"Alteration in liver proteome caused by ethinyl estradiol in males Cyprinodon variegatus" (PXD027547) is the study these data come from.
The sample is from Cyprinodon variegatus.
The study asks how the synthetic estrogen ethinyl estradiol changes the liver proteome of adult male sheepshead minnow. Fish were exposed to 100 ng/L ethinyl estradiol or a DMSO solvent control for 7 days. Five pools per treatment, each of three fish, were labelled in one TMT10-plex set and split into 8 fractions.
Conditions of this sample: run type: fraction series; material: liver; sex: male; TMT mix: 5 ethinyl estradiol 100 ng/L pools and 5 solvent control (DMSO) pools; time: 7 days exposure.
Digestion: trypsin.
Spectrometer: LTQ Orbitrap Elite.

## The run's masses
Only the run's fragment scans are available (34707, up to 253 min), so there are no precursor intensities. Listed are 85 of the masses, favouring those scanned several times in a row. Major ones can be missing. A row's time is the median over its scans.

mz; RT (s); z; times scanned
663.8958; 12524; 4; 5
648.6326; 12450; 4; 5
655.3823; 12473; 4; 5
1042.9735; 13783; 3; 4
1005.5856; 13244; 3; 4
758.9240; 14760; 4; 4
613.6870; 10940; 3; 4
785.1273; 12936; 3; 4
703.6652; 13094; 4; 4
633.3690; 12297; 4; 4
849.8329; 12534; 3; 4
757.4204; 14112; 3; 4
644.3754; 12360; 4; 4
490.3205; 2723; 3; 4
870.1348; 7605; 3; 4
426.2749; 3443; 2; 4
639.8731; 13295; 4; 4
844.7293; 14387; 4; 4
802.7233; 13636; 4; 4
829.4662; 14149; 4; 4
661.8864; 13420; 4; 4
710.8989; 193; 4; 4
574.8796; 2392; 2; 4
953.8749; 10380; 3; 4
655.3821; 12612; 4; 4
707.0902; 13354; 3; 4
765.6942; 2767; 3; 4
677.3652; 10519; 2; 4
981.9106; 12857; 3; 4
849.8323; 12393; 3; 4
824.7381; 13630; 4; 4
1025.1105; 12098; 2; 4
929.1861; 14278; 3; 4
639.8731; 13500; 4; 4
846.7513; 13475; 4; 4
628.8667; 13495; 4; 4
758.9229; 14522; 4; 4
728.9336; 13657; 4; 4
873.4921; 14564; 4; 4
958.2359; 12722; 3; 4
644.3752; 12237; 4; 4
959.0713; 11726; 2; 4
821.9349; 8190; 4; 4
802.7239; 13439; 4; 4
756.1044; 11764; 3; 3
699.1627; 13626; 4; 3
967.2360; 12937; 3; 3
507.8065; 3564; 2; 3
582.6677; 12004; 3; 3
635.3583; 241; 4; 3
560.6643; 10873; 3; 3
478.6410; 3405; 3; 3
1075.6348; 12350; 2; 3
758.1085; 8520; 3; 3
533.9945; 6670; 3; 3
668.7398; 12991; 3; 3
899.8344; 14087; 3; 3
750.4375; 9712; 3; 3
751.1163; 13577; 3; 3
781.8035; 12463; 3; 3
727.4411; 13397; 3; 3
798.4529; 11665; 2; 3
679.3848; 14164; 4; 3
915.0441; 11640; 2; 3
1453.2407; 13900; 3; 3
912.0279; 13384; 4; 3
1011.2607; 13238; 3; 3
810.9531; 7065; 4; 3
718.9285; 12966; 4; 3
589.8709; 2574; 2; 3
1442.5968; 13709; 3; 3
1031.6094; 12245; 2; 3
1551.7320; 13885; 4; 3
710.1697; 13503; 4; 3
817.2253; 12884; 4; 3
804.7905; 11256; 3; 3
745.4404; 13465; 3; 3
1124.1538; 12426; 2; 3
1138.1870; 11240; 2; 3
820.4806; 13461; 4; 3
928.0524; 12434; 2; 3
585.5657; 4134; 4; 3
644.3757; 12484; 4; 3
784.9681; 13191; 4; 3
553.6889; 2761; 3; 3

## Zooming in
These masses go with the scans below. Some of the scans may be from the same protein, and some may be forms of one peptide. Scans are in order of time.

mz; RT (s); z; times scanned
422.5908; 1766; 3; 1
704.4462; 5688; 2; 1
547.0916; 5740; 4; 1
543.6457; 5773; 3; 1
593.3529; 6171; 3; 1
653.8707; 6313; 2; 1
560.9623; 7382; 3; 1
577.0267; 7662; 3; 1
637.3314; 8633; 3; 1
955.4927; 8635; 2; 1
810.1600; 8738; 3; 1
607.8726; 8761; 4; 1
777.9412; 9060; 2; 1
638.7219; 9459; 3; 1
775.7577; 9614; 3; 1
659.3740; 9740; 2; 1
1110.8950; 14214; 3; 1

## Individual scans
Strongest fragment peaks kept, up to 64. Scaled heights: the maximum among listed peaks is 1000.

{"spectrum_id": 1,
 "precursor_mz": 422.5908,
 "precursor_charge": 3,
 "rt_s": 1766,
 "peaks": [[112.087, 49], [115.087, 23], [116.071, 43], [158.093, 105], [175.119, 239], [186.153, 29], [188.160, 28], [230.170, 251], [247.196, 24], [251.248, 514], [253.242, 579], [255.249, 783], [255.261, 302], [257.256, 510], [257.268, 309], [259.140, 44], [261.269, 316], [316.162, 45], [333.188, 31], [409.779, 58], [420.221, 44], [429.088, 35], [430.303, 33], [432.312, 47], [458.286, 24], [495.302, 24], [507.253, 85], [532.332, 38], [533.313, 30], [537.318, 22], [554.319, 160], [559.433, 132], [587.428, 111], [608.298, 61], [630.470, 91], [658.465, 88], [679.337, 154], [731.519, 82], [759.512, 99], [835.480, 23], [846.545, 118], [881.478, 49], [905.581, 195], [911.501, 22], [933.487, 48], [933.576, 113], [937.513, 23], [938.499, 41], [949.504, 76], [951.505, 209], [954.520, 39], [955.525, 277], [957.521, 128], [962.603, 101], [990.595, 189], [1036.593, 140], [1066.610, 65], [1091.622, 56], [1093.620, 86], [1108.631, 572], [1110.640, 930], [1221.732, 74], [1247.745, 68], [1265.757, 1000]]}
Top hit: [TMT6plex]-K[TMT6plex]ATSSGTR
Confidence: very high
Alternatives: nothing close
Explained peaks: y(1) = 175.119, y(3) = 333.188, y(4) = 420.221, y(5) = 507.253, y(6) = 608.298, y(7) = 679.337, b(1) = 587.428, b(2) = 658.465, b(3) = 759.512, b(4) = 846.545, b(5) = 933.576, b(6) = 990.595, y(1)-NH3 = 158.093, y(2)-NH3 = 259.140, y(3)-NH3 = 316.162, b(5)-H2O 2+ = 458.286, b(7)-H2O 2+ = 537.318, a(1) = 559.433, a(2) = 630.470, a(3) = 731.519, a(5) = 905.581, a(6) = 962.603, precursor = 1265.757, imm(R-NH3) = 112.087, intact tag = 230.170

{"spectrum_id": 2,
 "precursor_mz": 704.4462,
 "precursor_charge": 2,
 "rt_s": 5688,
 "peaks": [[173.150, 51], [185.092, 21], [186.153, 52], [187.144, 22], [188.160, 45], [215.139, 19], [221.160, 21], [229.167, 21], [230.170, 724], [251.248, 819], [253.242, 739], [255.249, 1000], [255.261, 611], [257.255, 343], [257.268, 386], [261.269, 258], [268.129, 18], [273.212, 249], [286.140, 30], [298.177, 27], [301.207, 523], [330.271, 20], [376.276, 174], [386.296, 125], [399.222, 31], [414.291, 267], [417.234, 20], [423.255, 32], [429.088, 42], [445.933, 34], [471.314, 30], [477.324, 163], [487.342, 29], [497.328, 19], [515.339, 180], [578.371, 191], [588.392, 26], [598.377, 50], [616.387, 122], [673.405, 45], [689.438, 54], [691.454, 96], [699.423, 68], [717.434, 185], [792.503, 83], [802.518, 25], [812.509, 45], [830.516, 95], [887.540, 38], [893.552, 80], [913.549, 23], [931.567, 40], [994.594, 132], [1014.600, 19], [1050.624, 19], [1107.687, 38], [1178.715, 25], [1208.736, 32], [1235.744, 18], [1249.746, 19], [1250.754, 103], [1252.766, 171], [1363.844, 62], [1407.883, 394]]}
Top hit: [TMT6plex]-AITTTLTTK[TMT6plex]
Confidence: very high
Alternatives: nothing close
Explained peaks: y(1) = 376.276, y(2) = 477.324, y(3) = 578.371, y(4) = 691.454, y(5) = 792.503, y(6) = 893.552, y(7) = 994.594, y(8) = 1107.687, b(1) = 301.207, b(2) = 414.291, b(3) = 515.339, b(4) = 616.387, b(5) = 717.434, b(6) = 830.516, b(7) = 931.567, b(3)-H2O = 497.328, b(4)-H2O = 598.377, b(5)-H2O = 699.423, b(6)-H2O = 812.509, b(7)-H2O = 913.549, b(8)-H2O = 1014.600, a(1) = 273.212, a(2) = 386.296, a(3) = 487.342, a(4) = 588.392, a(5) = 689.438, a(6) = 802.518, precursor = 1407.883, internal ITTT = 417.234, intact tag = 230.170

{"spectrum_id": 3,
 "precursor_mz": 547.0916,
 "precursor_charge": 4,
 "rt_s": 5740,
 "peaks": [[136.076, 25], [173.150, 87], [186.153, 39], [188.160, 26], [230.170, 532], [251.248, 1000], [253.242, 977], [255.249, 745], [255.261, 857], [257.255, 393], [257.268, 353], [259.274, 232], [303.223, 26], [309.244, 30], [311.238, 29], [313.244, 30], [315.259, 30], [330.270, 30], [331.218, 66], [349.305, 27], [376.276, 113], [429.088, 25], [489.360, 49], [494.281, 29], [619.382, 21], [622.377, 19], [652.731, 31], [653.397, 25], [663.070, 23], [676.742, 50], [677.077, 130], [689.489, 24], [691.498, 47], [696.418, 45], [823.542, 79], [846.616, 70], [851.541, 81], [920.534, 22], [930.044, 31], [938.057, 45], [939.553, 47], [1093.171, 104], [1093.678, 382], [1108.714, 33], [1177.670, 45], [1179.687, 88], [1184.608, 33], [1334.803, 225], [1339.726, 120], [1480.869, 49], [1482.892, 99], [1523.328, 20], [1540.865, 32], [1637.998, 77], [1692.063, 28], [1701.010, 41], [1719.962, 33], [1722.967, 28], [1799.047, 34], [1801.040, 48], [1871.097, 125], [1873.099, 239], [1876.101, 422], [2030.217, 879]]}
Top hit: [TMT6plex]-TYK[TMT6plex]PEFDK[TMT6plex]LK[TMT6plex]
Confidence: high
Alternatives: nothing close
Explained peaks: y(1) = 376.276, y(2) = 489.360, y(3) = 846.616, y(5) = 1108.714, y(6) 2+ = 619.382, y(7) = 1334.803, y(8) = 1692.063, b(1) = 331.218, b(2) = 494.281, b(3) = 851.541, b(7) = 1339.726, a(1) = 303.223, a(3) = 823.542, precursor 2+ = 1093.171, imm(Y) = 136.076, intact tag = 230.170

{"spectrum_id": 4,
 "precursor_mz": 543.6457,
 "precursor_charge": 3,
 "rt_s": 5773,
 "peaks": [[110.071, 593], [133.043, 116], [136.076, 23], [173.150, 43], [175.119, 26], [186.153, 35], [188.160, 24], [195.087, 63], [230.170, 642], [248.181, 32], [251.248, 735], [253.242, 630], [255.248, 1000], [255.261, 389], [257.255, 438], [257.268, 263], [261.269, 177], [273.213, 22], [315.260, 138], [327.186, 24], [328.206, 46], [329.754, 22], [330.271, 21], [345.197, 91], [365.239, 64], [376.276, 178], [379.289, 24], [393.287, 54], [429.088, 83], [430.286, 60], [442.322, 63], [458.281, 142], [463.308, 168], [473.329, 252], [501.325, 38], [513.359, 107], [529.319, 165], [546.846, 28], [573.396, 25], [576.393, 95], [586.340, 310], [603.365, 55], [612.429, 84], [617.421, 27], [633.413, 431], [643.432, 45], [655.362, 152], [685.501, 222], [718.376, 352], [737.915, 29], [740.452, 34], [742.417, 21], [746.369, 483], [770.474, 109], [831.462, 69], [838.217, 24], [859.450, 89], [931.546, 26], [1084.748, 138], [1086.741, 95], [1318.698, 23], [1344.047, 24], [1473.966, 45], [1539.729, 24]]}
Top hit: [TMT6plex]-DLAGC[Carbamidomethyl]IHGLSK[TMT6plex]
Confidence: very high
Alternatives: nothing close
Explained peaks: y(1) = 376.276, y(2) = 463.308, y(3) = 576.393, y(4) = 633.413, y(5) = 770.474, b(1) = 345.197, b(2) = 458.281, b(3) = 529.319, b(4) = 586.340, b(5) = 746.369, b(6) = 859.450, a(2) = 430.286, a(3) = 501.325, a(5) = 718.376, a(6) = 831.462, imm(H) = 110.071, imm(C(cam)) = 133.043, intact tag = 230.170

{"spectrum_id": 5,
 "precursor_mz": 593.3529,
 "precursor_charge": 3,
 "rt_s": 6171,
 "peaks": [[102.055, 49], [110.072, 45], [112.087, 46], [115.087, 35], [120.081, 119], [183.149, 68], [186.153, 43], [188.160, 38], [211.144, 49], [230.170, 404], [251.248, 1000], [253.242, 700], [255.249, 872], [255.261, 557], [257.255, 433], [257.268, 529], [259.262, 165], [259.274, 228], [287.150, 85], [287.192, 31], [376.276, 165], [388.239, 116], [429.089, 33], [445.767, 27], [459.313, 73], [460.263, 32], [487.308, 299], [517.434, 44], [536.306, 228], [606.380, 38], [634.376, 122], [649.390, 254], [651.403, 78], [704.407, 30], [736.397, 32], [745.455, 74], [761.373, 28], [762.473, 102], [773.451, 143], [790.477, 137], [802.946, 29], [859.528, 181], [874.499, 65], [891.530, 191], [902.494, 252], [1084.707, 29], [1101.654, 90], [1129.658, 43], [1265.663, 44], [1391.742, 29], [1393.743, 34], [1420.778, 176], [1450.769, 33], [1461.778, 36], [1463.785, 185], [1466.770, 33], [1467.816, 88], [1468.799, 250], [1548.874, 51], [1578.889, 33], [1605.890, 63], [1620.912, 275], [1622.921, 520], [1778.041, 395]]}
Top hit: [TMT6plex]-GTVFREPILC[Carbamidomethyl]K[TMT6plex]
Confidence: very high
Alternatives: nothing close
Explained peaks: y(1) = 376.276, y(2) = 536.306, y(3) = 649.390, y(4) = 762.473, y(5) = 859.528, b(1) = 287.192, b(2) = 388.239, b(3) = 487.308, b(4) = 634.376, b(5) = 790.477, b(6) 2+ = 460.263, b(8) = 1129.658, b(5)-NH3 = 773.451, b(6)-NH3 = 902.494, a(3) = 459.313, a(4) = 606.380, a(8) = 1101.654, precursor = 1778.041, imm(E) = 102.055, imm(R-NH3) = 112.087, imm(F) = 120.081, intact tag = 230.170

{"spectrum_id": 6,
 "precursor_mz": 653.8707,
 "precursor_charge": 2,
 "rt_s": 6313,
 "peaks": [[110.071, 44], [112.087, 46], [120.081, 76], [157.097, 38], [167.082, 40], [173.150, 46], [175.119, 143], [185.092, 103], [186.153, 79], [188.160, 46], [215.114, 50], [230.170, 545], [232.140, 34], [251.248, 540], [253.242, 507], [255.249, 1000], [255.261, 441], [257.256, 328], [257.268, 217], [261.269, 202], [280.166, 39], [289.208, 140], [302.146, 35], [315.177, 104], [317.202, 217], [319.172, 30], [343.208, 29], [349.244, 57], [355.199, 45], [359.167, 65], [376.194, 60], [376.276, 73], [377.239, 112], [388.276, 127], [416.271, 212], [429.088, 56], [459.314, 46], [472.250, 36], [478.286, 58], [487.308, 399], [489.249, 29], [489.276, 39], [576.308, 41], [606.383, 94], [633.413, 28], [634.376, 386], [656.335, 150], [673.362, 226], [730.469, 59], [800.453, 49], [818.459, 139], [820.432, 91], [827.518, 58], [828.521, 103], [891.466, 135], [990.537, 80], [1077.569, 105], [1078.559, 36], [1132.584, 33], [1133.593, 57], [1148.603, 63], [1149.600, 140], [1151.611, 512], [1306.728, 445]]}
Top hit: [TMT6plex]-SVAFPSIGSGR
Confidence: very high
Alternatives: nothing close
Explained peaks: y(1) = 175.119, y(2) = 232.140, y(3) = 319.172, y(4) = 376.194, y(5) = 489.276, y(6) = 576.308, y(7) = 673.362, y(8) = 820.432, y(9) = 891.466, y(10) = 990.537, b(1) = 317.202, b(2) = 416.271, b(3) = 487.308, b(4) = 634.376, b(6) = 818.459, y(2)-NH3 = 215.114, y(3)-NH3 = 302.146, y(4)-NH3 = 359.167, y(5)-NH3 = 472.250, y(7)-NH3 = 656.335, b(6)-H2O = 800.453, a(1) = 289.208, a(2) = 388.276, a(3) = 459.314, a(4) = 606.383, precursor = 1306.728, internal PSIG = 355.199, imm(R-NH3) = 112.087, imm(F) = 120.081, intact tag = 230.170

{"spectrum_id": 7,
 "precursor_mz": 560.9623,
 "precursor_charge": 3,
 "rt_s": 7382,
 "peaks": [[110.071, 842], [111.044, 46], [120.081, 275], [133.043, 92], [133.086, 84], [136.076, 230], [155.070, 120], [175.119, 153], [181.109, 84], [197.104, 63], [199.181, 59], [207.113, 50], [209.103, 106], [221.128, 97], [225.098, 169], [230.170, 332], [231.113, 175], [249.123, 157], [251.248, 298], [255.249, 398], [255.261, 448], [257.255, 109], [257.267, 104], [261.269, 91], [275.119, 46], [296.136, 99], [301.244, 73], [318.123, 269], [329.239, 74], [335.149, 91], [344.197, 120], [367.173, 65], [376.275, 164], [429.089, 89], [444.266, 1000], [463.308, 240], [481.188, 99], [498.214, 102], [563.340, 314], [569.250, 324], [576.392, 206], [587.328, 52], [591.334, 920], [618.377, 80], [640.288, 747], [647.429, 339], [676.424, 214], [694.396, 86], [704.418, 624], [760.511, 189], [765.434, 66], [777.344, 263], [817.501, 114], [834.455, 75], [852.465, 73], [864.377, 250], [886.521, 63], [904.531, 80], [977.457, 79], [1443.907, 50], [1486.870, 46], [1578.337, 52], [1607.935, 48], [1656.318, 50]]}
Top hit: [TMT6plex]-VDFLLSHAAYC[Carbamidomethyl]R
Confidence: very high
Alternatives: nothing close
Explained peaks: y(1) = 175.119, y(2) = 335.149, y(3) = 498.214, y(4) = 569.250, y(5) = 640.288, y(6) = 777.344, y(7) = 864.377, y(8) = 977.457, b(1) = 329.239, b(2) = 444.266, b(3) = 591.334, b(4) = 704.418, b(5) = 817.501, b(6) = 904.531, y(2)-NH3 = 318.123, y(3)-NH3 = 481.188, b(6)-H2O = 886.521, a(1) = 301.244, a(3) = 563.340, a(4) = 676.424, internal HA-CO = 181.109, internal SH-CO = 197.104, internal HA = 209.103, internal SH = 225.098, internal SHA = 296.136, internal SHAA = 367.173, imm(H) = 110.071, imm(F) = 120.081, imm(C(cam)) = 133.043, imm(Y) = 136.076, intact tag = 230.170

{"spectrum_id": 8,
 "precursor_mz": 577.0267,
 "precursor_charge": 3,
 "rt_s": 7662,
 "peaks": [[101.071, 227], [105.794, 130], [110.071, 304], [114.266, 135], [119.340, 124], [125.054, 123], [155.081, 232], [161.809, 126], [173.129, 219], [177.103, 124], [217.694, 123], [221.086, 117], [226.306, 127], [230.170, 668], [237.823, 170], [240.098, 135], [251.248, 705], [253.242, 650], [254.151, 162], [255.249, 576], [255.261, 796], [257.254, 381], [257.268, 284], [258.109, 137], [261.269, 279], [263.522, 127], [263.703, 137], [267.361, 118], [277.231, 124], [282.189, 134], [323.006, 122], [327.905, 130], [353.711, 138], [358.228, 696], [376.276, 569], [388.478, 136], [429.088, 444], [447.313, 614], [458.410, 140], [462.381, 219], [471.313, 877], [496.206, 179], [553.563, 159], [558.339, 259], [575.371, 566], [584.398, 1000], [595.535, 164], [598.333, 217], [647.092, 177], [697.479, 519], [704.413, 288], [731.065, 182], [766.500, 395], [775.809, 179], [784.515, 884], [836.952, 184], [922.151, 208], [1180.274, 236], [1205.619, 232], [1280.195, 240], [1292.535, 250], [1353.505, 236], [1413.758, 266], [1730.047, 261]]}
Top hit: [TMT6plex]-QILLSLQEQAK[TMT6plex]
Confidence: very high
Alternatives: nothing close
Explained peaks: y(1) = 376.276, y(2) = 447.313, y(3) = 575.371, y(4) = 704.413, b(1) = 358.228, b(2) = 471.313, b(3) = 584.398, b(4) = 697.479, b(5) = 784.515, y(3)-NH3 = 558.339, b(5)-H2O = 766.500, imm(Q) = 101.071, intact tag = 230.170

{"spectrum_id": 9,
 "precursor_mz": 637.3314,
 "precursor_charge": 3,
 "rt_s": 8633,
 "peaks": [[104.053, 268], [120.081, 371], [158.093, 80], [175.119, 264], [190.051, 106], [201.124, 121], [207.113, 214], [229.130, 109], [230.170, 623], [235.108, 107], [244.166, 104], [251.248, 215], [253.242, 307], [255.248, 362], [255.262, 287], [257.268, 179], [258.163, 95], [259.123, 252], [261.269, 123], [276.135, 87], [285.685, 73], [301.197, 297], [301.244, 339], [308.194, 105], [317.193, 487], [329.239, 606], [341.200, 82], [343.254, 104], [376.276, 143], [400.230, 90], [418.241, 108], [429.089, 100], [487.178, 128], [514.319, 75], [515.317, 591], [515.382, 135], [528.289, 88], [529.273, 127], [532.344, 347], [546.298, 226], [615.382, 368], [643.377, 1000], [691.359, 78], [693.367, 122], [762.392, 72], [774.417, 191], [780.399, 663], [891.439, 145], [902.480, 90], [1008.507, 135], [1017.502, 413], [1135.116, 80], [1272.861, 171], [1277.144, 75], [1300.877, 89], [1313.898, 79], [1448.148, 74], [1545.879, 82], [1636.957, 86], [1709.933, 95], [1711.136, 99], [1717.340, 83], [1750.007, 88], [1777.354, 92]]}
Top hit: [TMT6plex]-VWQMQDLSFQTAAR
Confidence: very high
Alternatives: nothing close
Explained peaks: y(1) = 175.119, y(3) = 317.193, y(4) = 418.241, y(5) = 546.298, y(6) = 693.367, y(7) = 780.399, y(9) = 1008.507, b(1) = 329.239, b(2) = 515.317, b(3) = 643.377, b(4) = 774.417, b(5) = 902.480, b(6) = 1017.502, y(1)-NH3 = 158.093, y(2)-NH3 = 229.130, y(4)-H2O = 400.230, y(5)-H2O = 528.289, y(5)-NH3 = 529.273, y(7)-H2O = 762.392, a(1) = 301.244, a(3) = 615.382, internal LS = 201.124, internal SF-CO = 207.113, internal SF = 235.108, internal FQ = 276.135, imm(M) = 104.053, imm(F) = 120.081, intact tag = 230.170

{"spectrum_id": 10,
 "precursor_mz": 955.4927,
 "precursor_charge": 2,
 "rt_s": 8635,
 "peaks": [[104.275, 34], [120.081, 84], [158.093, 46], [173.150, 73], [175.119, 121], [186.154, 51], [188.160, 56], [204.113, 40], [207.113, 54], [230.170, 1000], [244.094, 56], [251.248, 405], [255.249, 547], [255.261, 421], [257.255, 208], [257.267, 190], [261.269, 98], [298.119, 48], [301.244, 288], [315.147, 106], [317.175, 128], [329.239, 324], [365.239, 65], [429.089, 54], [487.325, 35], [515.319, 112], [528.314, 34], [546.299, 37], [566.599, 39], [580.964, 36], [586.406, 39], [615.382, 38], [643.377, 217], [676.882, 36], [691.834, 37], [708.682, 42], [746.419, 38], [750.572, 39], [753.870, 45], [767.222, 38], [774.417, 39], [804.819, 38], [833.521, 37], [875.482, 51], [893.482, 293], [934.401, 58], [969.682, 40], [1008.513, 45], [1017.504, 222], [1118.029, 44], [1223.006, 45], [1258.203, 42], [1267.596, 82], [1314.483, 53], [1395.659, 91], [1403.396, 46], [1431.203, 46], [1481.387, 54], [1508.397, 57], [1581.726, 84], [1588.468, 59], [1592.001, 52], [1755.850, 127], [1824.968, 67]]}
The same neutral mass as scan 9, in a different charge state and at about the same time. Recurring here: that scan's b(1), b(2), b(3), b(4), b(6), y(1), y(5) and y(9).
Top hit: [TMT6plex]-VWQMQDLSFQTAAR
Confidence: very high
Alternatives: nothing close
Explained peaks: y(1) = 175.119, y(5) = 546.299, y(8) = 893.482, y(9) = 1008.513, y(11) = 1267.596, y(12) = 1395.659, b(1) = 329.239, b(2) = 515.319, b(3) = 643.377, b(4) = 774.417, b(6) = 1017.504, y(1)-NH3 = 158.093, y(8)-H2O = 875.482, a(1) = 301.244, a(2) = 487.325, a(3) = 615.382, a(4) = 746.419, imm(F) = 120.081, intact tag = 230.170

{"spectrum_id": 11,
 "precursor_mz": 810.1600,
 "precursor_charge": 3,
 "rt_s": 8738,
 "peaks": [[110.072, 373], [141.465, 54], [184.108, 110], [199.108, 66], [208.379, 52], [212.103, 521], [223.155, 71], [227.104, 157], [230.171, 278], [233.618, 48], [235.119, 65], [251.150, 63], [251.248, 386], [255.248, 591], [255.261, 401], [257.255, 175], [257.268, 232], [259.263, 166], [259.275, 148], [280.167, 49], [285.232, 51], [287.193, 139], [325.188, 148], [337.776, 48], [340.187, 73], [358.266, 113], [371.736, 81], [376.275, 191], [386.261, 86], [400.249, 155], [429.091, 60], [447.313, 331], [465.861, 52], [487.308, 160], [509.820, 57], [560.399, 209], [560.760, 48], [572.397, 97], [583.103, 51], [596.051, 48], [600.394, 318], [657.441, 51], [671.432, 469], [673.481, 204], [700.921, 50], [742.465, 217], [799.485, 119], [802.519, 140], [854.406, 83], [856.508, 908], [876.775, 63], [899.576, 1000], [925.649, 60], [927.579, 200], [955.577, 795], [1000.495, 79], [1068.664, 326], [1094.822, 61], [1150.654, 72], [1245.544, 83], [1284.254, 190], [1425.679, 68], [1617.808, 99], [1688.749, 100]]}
Top hit: [TMT6plex]-GVTIAAGGVLPNIHPELLAK[TMT6plex]
Confidence: very high
Alternatives: nothing close
Explained peaks: y(1) = 376.275, y(2) = 447.313, y(3) = 560.399, y(4) = 673.481, y(5) = 802.519, y(6) = 899.576, b(1) = 287.193, b(2) = 386.261, b(3) = 487.308, b(4) = 600.394, b(5) = 671.432, b(6) = 742.465, b(7) = 799.485, b(8) = 856.508, b(9) = 955.577, b(10) = 1068.664, y(7)-H2O 2+ = 509.820, a(2) = 358.266, a(4) = 572.397, a(9) = 927.579, internal PN-CO = 184.108, internal PE-CO = 199.108, internal PN = 212.103, internal IH-CO = 223.155, internal PE = 227.104, internal HP = 235.119, internal IH = 251.150, internal LPN = 325.188, internal PEL = 340.187, imm(H) = 110.072, intact tag = 230.171

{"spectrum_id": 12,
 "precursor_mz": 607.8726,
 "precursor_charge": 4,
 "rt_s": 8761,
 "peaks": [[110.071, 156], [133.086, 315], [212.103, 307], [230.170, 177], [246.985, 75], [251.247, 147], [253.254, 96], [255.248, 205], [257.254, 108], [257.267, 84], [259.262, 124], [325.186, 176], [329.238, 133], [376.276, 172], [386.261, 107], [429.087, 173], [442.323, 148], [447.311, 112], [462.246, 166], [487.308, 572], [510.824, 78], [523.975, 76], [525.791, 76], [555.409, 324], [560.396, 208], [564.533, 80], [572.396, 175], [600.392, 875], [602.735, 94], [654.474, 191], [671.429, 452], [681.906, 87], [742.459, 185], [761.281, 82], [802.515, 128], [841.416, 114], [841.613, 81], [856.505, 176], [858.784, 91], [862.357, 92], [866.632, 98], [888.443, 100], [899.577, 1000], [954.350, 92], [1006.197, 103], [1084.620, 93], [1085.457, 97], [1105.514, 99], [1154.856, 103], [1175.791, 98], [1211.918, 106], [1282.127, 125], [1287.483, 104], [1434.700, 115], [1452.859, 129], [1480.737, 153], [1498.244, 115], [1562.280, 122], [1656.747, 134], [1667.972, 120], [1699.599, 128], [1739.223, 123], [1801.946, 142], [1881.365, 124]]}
Same neutral mass as scan 11, at another charge and at about the same time. Recurring here: scan 11's b(4), b(5), b(6), b(8), y(1), y(2), y(3) and y(6).
Top hit: [TMT6plex]-GVTIAAGGVLPNIHPELLAK[TMT6plex]
Confidence: very high
Alternatives: nothing close
Explained peaks: y(1) = 376.276, y(2) = 447.311, y(3) = 560.396, y(6) = 899.577, b(2) = 386.261, b(3) = 487.308, b(4) = 600.392, b(5) = 671.429, b(6) = 742.459, b(8) = 856.505, a(4) = 572.396, internal LPN = 325.186, internal PNIH = 462.246, imm(H) = 110.071, intact tag = 230.170

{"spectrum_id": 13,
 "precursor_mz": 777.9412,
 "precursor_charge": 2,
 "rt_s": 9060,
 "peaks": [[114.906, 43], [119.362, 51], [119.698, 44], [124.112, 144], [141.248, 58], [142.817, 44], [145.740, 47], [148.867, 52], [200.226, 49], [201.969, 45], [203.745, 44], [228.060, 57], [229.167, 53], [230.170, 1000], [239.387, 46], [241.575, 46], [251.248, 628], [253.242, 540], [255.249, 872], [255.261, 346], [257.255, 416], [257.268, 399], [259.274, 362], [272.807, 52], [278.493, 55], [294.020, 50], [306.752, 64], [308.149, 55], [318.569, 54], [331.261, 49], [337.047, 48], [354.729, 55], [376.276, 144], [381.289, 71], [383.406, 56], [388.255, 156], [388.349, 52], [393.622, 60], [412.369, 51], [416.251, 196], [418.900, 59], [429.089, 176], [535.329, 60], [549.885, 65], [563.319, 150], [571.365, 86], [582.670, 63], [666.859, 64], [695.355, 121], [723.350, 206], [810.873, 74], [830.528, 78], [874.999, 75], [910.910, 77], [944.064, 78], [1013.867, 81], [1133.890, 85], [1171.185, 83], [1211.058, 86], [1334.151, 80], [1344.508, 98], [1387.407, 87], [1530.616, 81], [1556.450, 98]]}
Top hit: not identified

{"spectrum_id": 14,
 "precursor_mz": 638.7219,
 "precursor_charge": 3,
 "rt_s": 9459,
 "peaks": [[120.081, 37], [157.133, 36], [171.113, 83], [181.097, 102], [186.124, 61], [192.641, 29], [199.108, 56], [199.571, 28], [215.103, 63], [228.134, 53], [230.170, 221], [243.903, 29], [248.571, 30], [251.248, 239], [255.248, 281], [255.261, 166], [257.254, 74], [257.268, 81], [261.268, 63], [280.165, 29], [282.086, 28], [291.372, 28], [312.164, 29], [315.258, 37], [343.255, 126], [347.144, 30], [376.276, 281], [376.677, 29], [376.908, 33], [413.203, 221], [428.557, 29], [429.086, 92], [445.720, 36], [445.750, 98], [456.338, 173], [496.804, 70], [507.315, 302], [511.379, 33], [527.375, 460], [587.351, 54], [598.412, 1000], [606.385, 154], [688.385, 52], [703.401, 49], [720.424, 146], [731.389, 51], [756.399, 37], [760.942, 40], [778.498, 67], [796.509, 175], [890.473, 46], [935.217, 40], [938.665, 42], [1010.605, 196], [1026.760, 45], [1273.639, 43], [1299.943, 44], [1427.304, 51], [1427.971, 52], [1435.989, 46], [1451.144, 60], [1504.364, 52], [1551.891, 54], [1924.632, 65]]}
Top hit: [TMT6plex]-ILAAPTVDALNVMK[TMT6plex]
Confidence: very high
Alternatives: nothing close
Explained peaks: y(1) = 376.276, y(2) = 507.315, y(3) = 606.385, y(4) = 720.424, b(1) = 343.255, b(2) = 456.338, b(3) = 527.375, b(4) = 598.412, b(6) = 796.509, b(8) = 1010.605, y(4)-NH3 = 703.401, b(6)-H2O = 778.498, a(1) = 315.258, internal PT-CO = 171.113, internal PT-H2O = 181.097, internal PT = 199.108, internal VD = 215.103, internal LN = 228.134, internal PTVD = 413.203, intact tag = 230.170

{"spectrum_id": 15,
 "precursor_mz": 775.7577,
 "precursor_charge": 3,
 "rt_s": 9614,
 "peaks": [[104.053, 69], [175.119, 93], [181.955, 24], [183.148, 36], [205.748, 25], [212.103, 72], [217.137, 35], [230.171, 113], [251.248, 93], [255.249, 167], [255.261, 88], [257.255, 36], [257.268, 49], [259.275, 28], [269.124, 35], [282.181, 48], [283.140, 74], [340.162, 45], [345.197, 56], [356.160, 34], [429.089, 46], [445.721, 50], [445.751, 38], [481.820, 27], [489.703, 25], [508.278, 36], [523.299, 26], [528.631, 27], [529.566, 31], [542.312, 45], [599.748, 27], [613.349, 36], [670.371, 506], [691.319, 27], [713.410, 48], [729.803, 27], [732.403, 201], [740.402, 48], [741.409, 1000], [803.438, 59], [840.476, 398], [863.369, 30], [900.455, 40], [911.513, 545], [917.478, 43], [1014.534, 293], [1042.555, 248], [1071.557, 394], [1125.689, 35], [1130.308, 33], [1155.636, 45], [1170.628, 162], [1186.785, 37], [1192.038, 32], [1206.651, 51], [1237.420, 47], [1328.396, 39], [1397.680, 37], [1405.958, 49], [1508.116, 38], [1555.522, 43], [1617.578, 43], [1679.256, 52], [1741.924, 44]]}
Top hit: [TMT6plex]-PTGGAGAVAMLVGPNAPLAFER
Confidence: very high
Alternatives: nothing close
Explained peaks: y(1) = 175.119, y(6) = 732.403, y(7) = 803.438, y(8) = 917.478, y(9) = 1014.534, y(10) = 1071.557, y(11) = 1170.628, b(4) = 542.312, b(5) = 613.349, b(6) = 670.371, b(7) = 741.409, b(8) = 840.476, b(9) = 911.513, b(10) = 1042.555, b(11) = 1155.636, y(8)-NH3 = 900.455, a(7) = 713.410, internal PN = 212.103, internal GPN = 269.124, internal APL = 282.181, internal PNA = 283.140, internal GPNA = 340.162, imm(M) = 104.053, intact tag = 230.171

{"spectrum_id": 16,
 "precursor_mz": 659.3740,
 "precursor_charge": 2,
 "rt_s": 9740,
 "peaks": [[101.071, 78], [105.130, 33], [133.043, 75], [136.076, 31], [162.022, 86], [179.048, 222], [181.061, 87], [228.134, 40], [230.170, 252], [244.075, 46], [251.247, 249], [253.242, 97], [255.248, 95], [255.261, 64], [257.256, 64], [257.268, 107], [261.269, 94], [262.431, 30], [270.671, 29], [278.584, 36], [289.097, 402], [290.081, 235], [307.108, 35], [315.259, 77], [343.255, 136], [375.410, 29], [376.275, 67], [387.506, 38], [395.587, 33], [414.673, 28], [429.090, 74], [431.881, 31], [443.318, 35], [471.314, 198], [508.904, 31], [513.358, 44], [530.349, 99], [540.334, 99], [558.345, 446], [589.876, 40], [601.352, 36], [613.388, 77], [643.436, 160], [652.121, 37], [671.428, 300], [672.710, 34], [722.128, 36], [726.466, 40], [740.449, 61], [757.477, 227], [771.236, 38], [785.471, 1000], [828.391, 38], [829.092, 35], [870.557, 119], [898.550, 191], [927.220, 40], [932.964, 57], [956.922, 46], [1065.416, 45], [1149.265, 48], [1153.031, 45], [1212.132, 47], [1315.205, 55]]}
Top hit: [TMT6plex]-LQSLNLLQC[Carbamidomethyl]
Confidence: very high
Alternatives: nothing close
Explained peaks: y(1) = 179.048, y(2) = 307.108, b(1) = 343.255, b(2) = 471.314, b(3) = 558.345, b(4) = 671.428, b(5) = 785.471, b(6) = 898.550, y(2)-H2O = 289.097, y(2)-NH3 = 290.081, b(3)-H2O = 540.334, a(1) = 315.259, a(2) = 443.318, a(3) = 530.349, a(4) = 643.436, a(5) = 757.477, a(6) = 870.557, internal LN = 228.134, imm(Q) = 101.071, imm(C(cam)) = 133.043, intact tag = 230.170

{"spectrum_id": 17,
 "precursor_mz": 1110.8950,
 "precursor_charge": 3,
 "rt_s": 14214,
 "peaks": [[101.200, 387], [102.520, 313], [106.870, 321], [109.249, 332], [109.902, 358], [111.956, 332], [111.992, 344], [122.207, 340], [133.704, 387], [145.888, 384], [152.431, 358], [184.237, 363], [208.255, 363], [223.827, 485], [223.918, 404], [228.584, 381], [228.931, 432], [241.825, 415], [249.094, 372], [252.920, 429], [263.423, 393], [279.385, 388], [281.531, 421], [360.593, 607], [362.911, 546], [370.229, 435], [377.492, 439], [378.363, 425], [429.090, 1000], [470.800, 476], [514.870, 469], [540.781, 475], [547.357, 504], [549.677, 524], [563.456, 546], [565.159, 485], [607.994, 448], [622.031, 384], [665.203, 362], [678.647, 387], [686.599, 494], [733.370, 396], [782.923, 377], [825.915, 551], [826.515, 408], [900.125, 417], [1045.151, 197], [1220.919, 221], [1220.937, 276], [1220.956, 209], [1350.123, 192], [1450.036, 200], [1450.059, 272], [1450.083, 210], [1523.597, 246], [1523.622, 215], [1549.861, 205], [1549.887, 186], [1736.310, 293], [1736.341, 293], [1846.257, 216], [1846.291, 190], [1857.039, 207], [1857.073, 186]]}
Top hit: no confident match

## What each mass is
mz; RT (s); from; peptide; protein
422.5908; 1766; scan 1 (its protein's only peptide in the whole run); [TMT6plex]-K[TMT6plex]ATSSGTR; Protein transport protein Sec61 subunit beta (A0A3Q2CQE6) (rests on one peptide)
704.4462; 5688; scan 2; [TMT6plex]-AITTTLTTK[TMT6plex]; UDP-glucose ceramide glucosyltransferase-like 1 (A0A3Q2CD61)
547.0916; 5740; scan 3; [TMT6plex]-TYK[TMT6plex]PEFDK[TMT6plex]LK[TMT6plex]; Isocitrate dehydrogenase [NADP] (A0A3Q2DA04)
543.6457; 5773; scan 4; [TMT6plex]-DLAGC[Carbamidomethyl]IHGLSK[TMT6plex]; Isocitrate dehydrogenase [NADP] (A0A3Q2DA04)
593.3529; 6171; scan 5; [TMT6plex]-GTVFREPILC[Carbamidomethyl]K[TMT6plex]; Isocitrate dehydrogenase [NADP] (A0A3Q2DA04)
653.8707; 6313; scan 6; [TMT6plex]-SVAFPSIGSGR; MacroH2A.1 histone (A0A3Q2GRJ7)
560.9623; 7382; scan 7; [TMT6plex]-VDFLLSHAAYC[Carbamidomethyl]R; UDP-glucose ceramide glucosyltransferase-like 1 (A0A3Q2CD61)
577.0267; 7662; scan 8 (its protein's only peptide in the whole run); [TMT6plex]-QILLSLQEQAK[TMT6plex]; Tetraspanin (A0A3Q2CAV8) (rests on one peptide)
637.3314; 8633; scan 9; [TMT6plex]-VWQMQDLSFQTAAR; UDP-glucose ceramide glucosyltransferase-like 1 (A0A3Q2CD61)
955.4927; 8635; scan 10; [TMT6plex]-VWQMQDLSFQTAAR; UDP-glucose ceramide glucosyltransferase-like 1 (A0A3Q2CD61)
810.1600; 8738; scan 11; [TMT6plex]-GVTIAAGGVLPNIHPELLAK[TMT6plex]; MacroH2A.1 histone (A0A3Q2GRJ7)
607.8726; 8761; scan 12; [TMT6plex]-GVTIAAGGVLPNIHPELLAK[TMT6plex]; MacroH2A.1 histone (A0A3Q2GRJ7)
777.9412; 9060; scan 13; no label; -
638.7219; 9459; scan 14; [TMT6plex]-ILAAPTVDALNVMK[TMT6plex]; UDP-glucose ceramide glucosyltransferase-like 1 (A0A3Q2CD61)
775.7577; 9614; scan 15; [TMT6plex]-PTGGAGAVAMLVGPNAPLAFER; Hydroxymethylglutaryl-CoA synthase (A0A3Q2EHD3)
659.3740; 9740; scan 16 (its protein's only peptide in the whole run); [TMT6plex]-LQSLNLLQC[Carbamidomethyl]; ND4L (rests on one peptide)
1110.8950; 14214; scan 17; no label; -

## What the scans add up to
- Scans 2, 7, 9, 10 and 14: 4 peptides of UDP-glucose ceramide glucosyltransferase-like 1 (A0A3Q2CD61). These scans cover residues 36-44, 309-336 and 851-862 of its 1528 residues.
- Scans 3, 4 and 5: 3 peptides of Isocitrate dehydrogenase [NADP] (A0A3Q2DA04). These scans cover residues 147-157, 275-284 and 416-426 of its 453 residues.
- Scans 6, 11 and 12: 2 peptides of MacroH2A.1 histone (A0A3Q2GRJ7). These scans cover residues 97-116 and 304-314 of its 368 residues.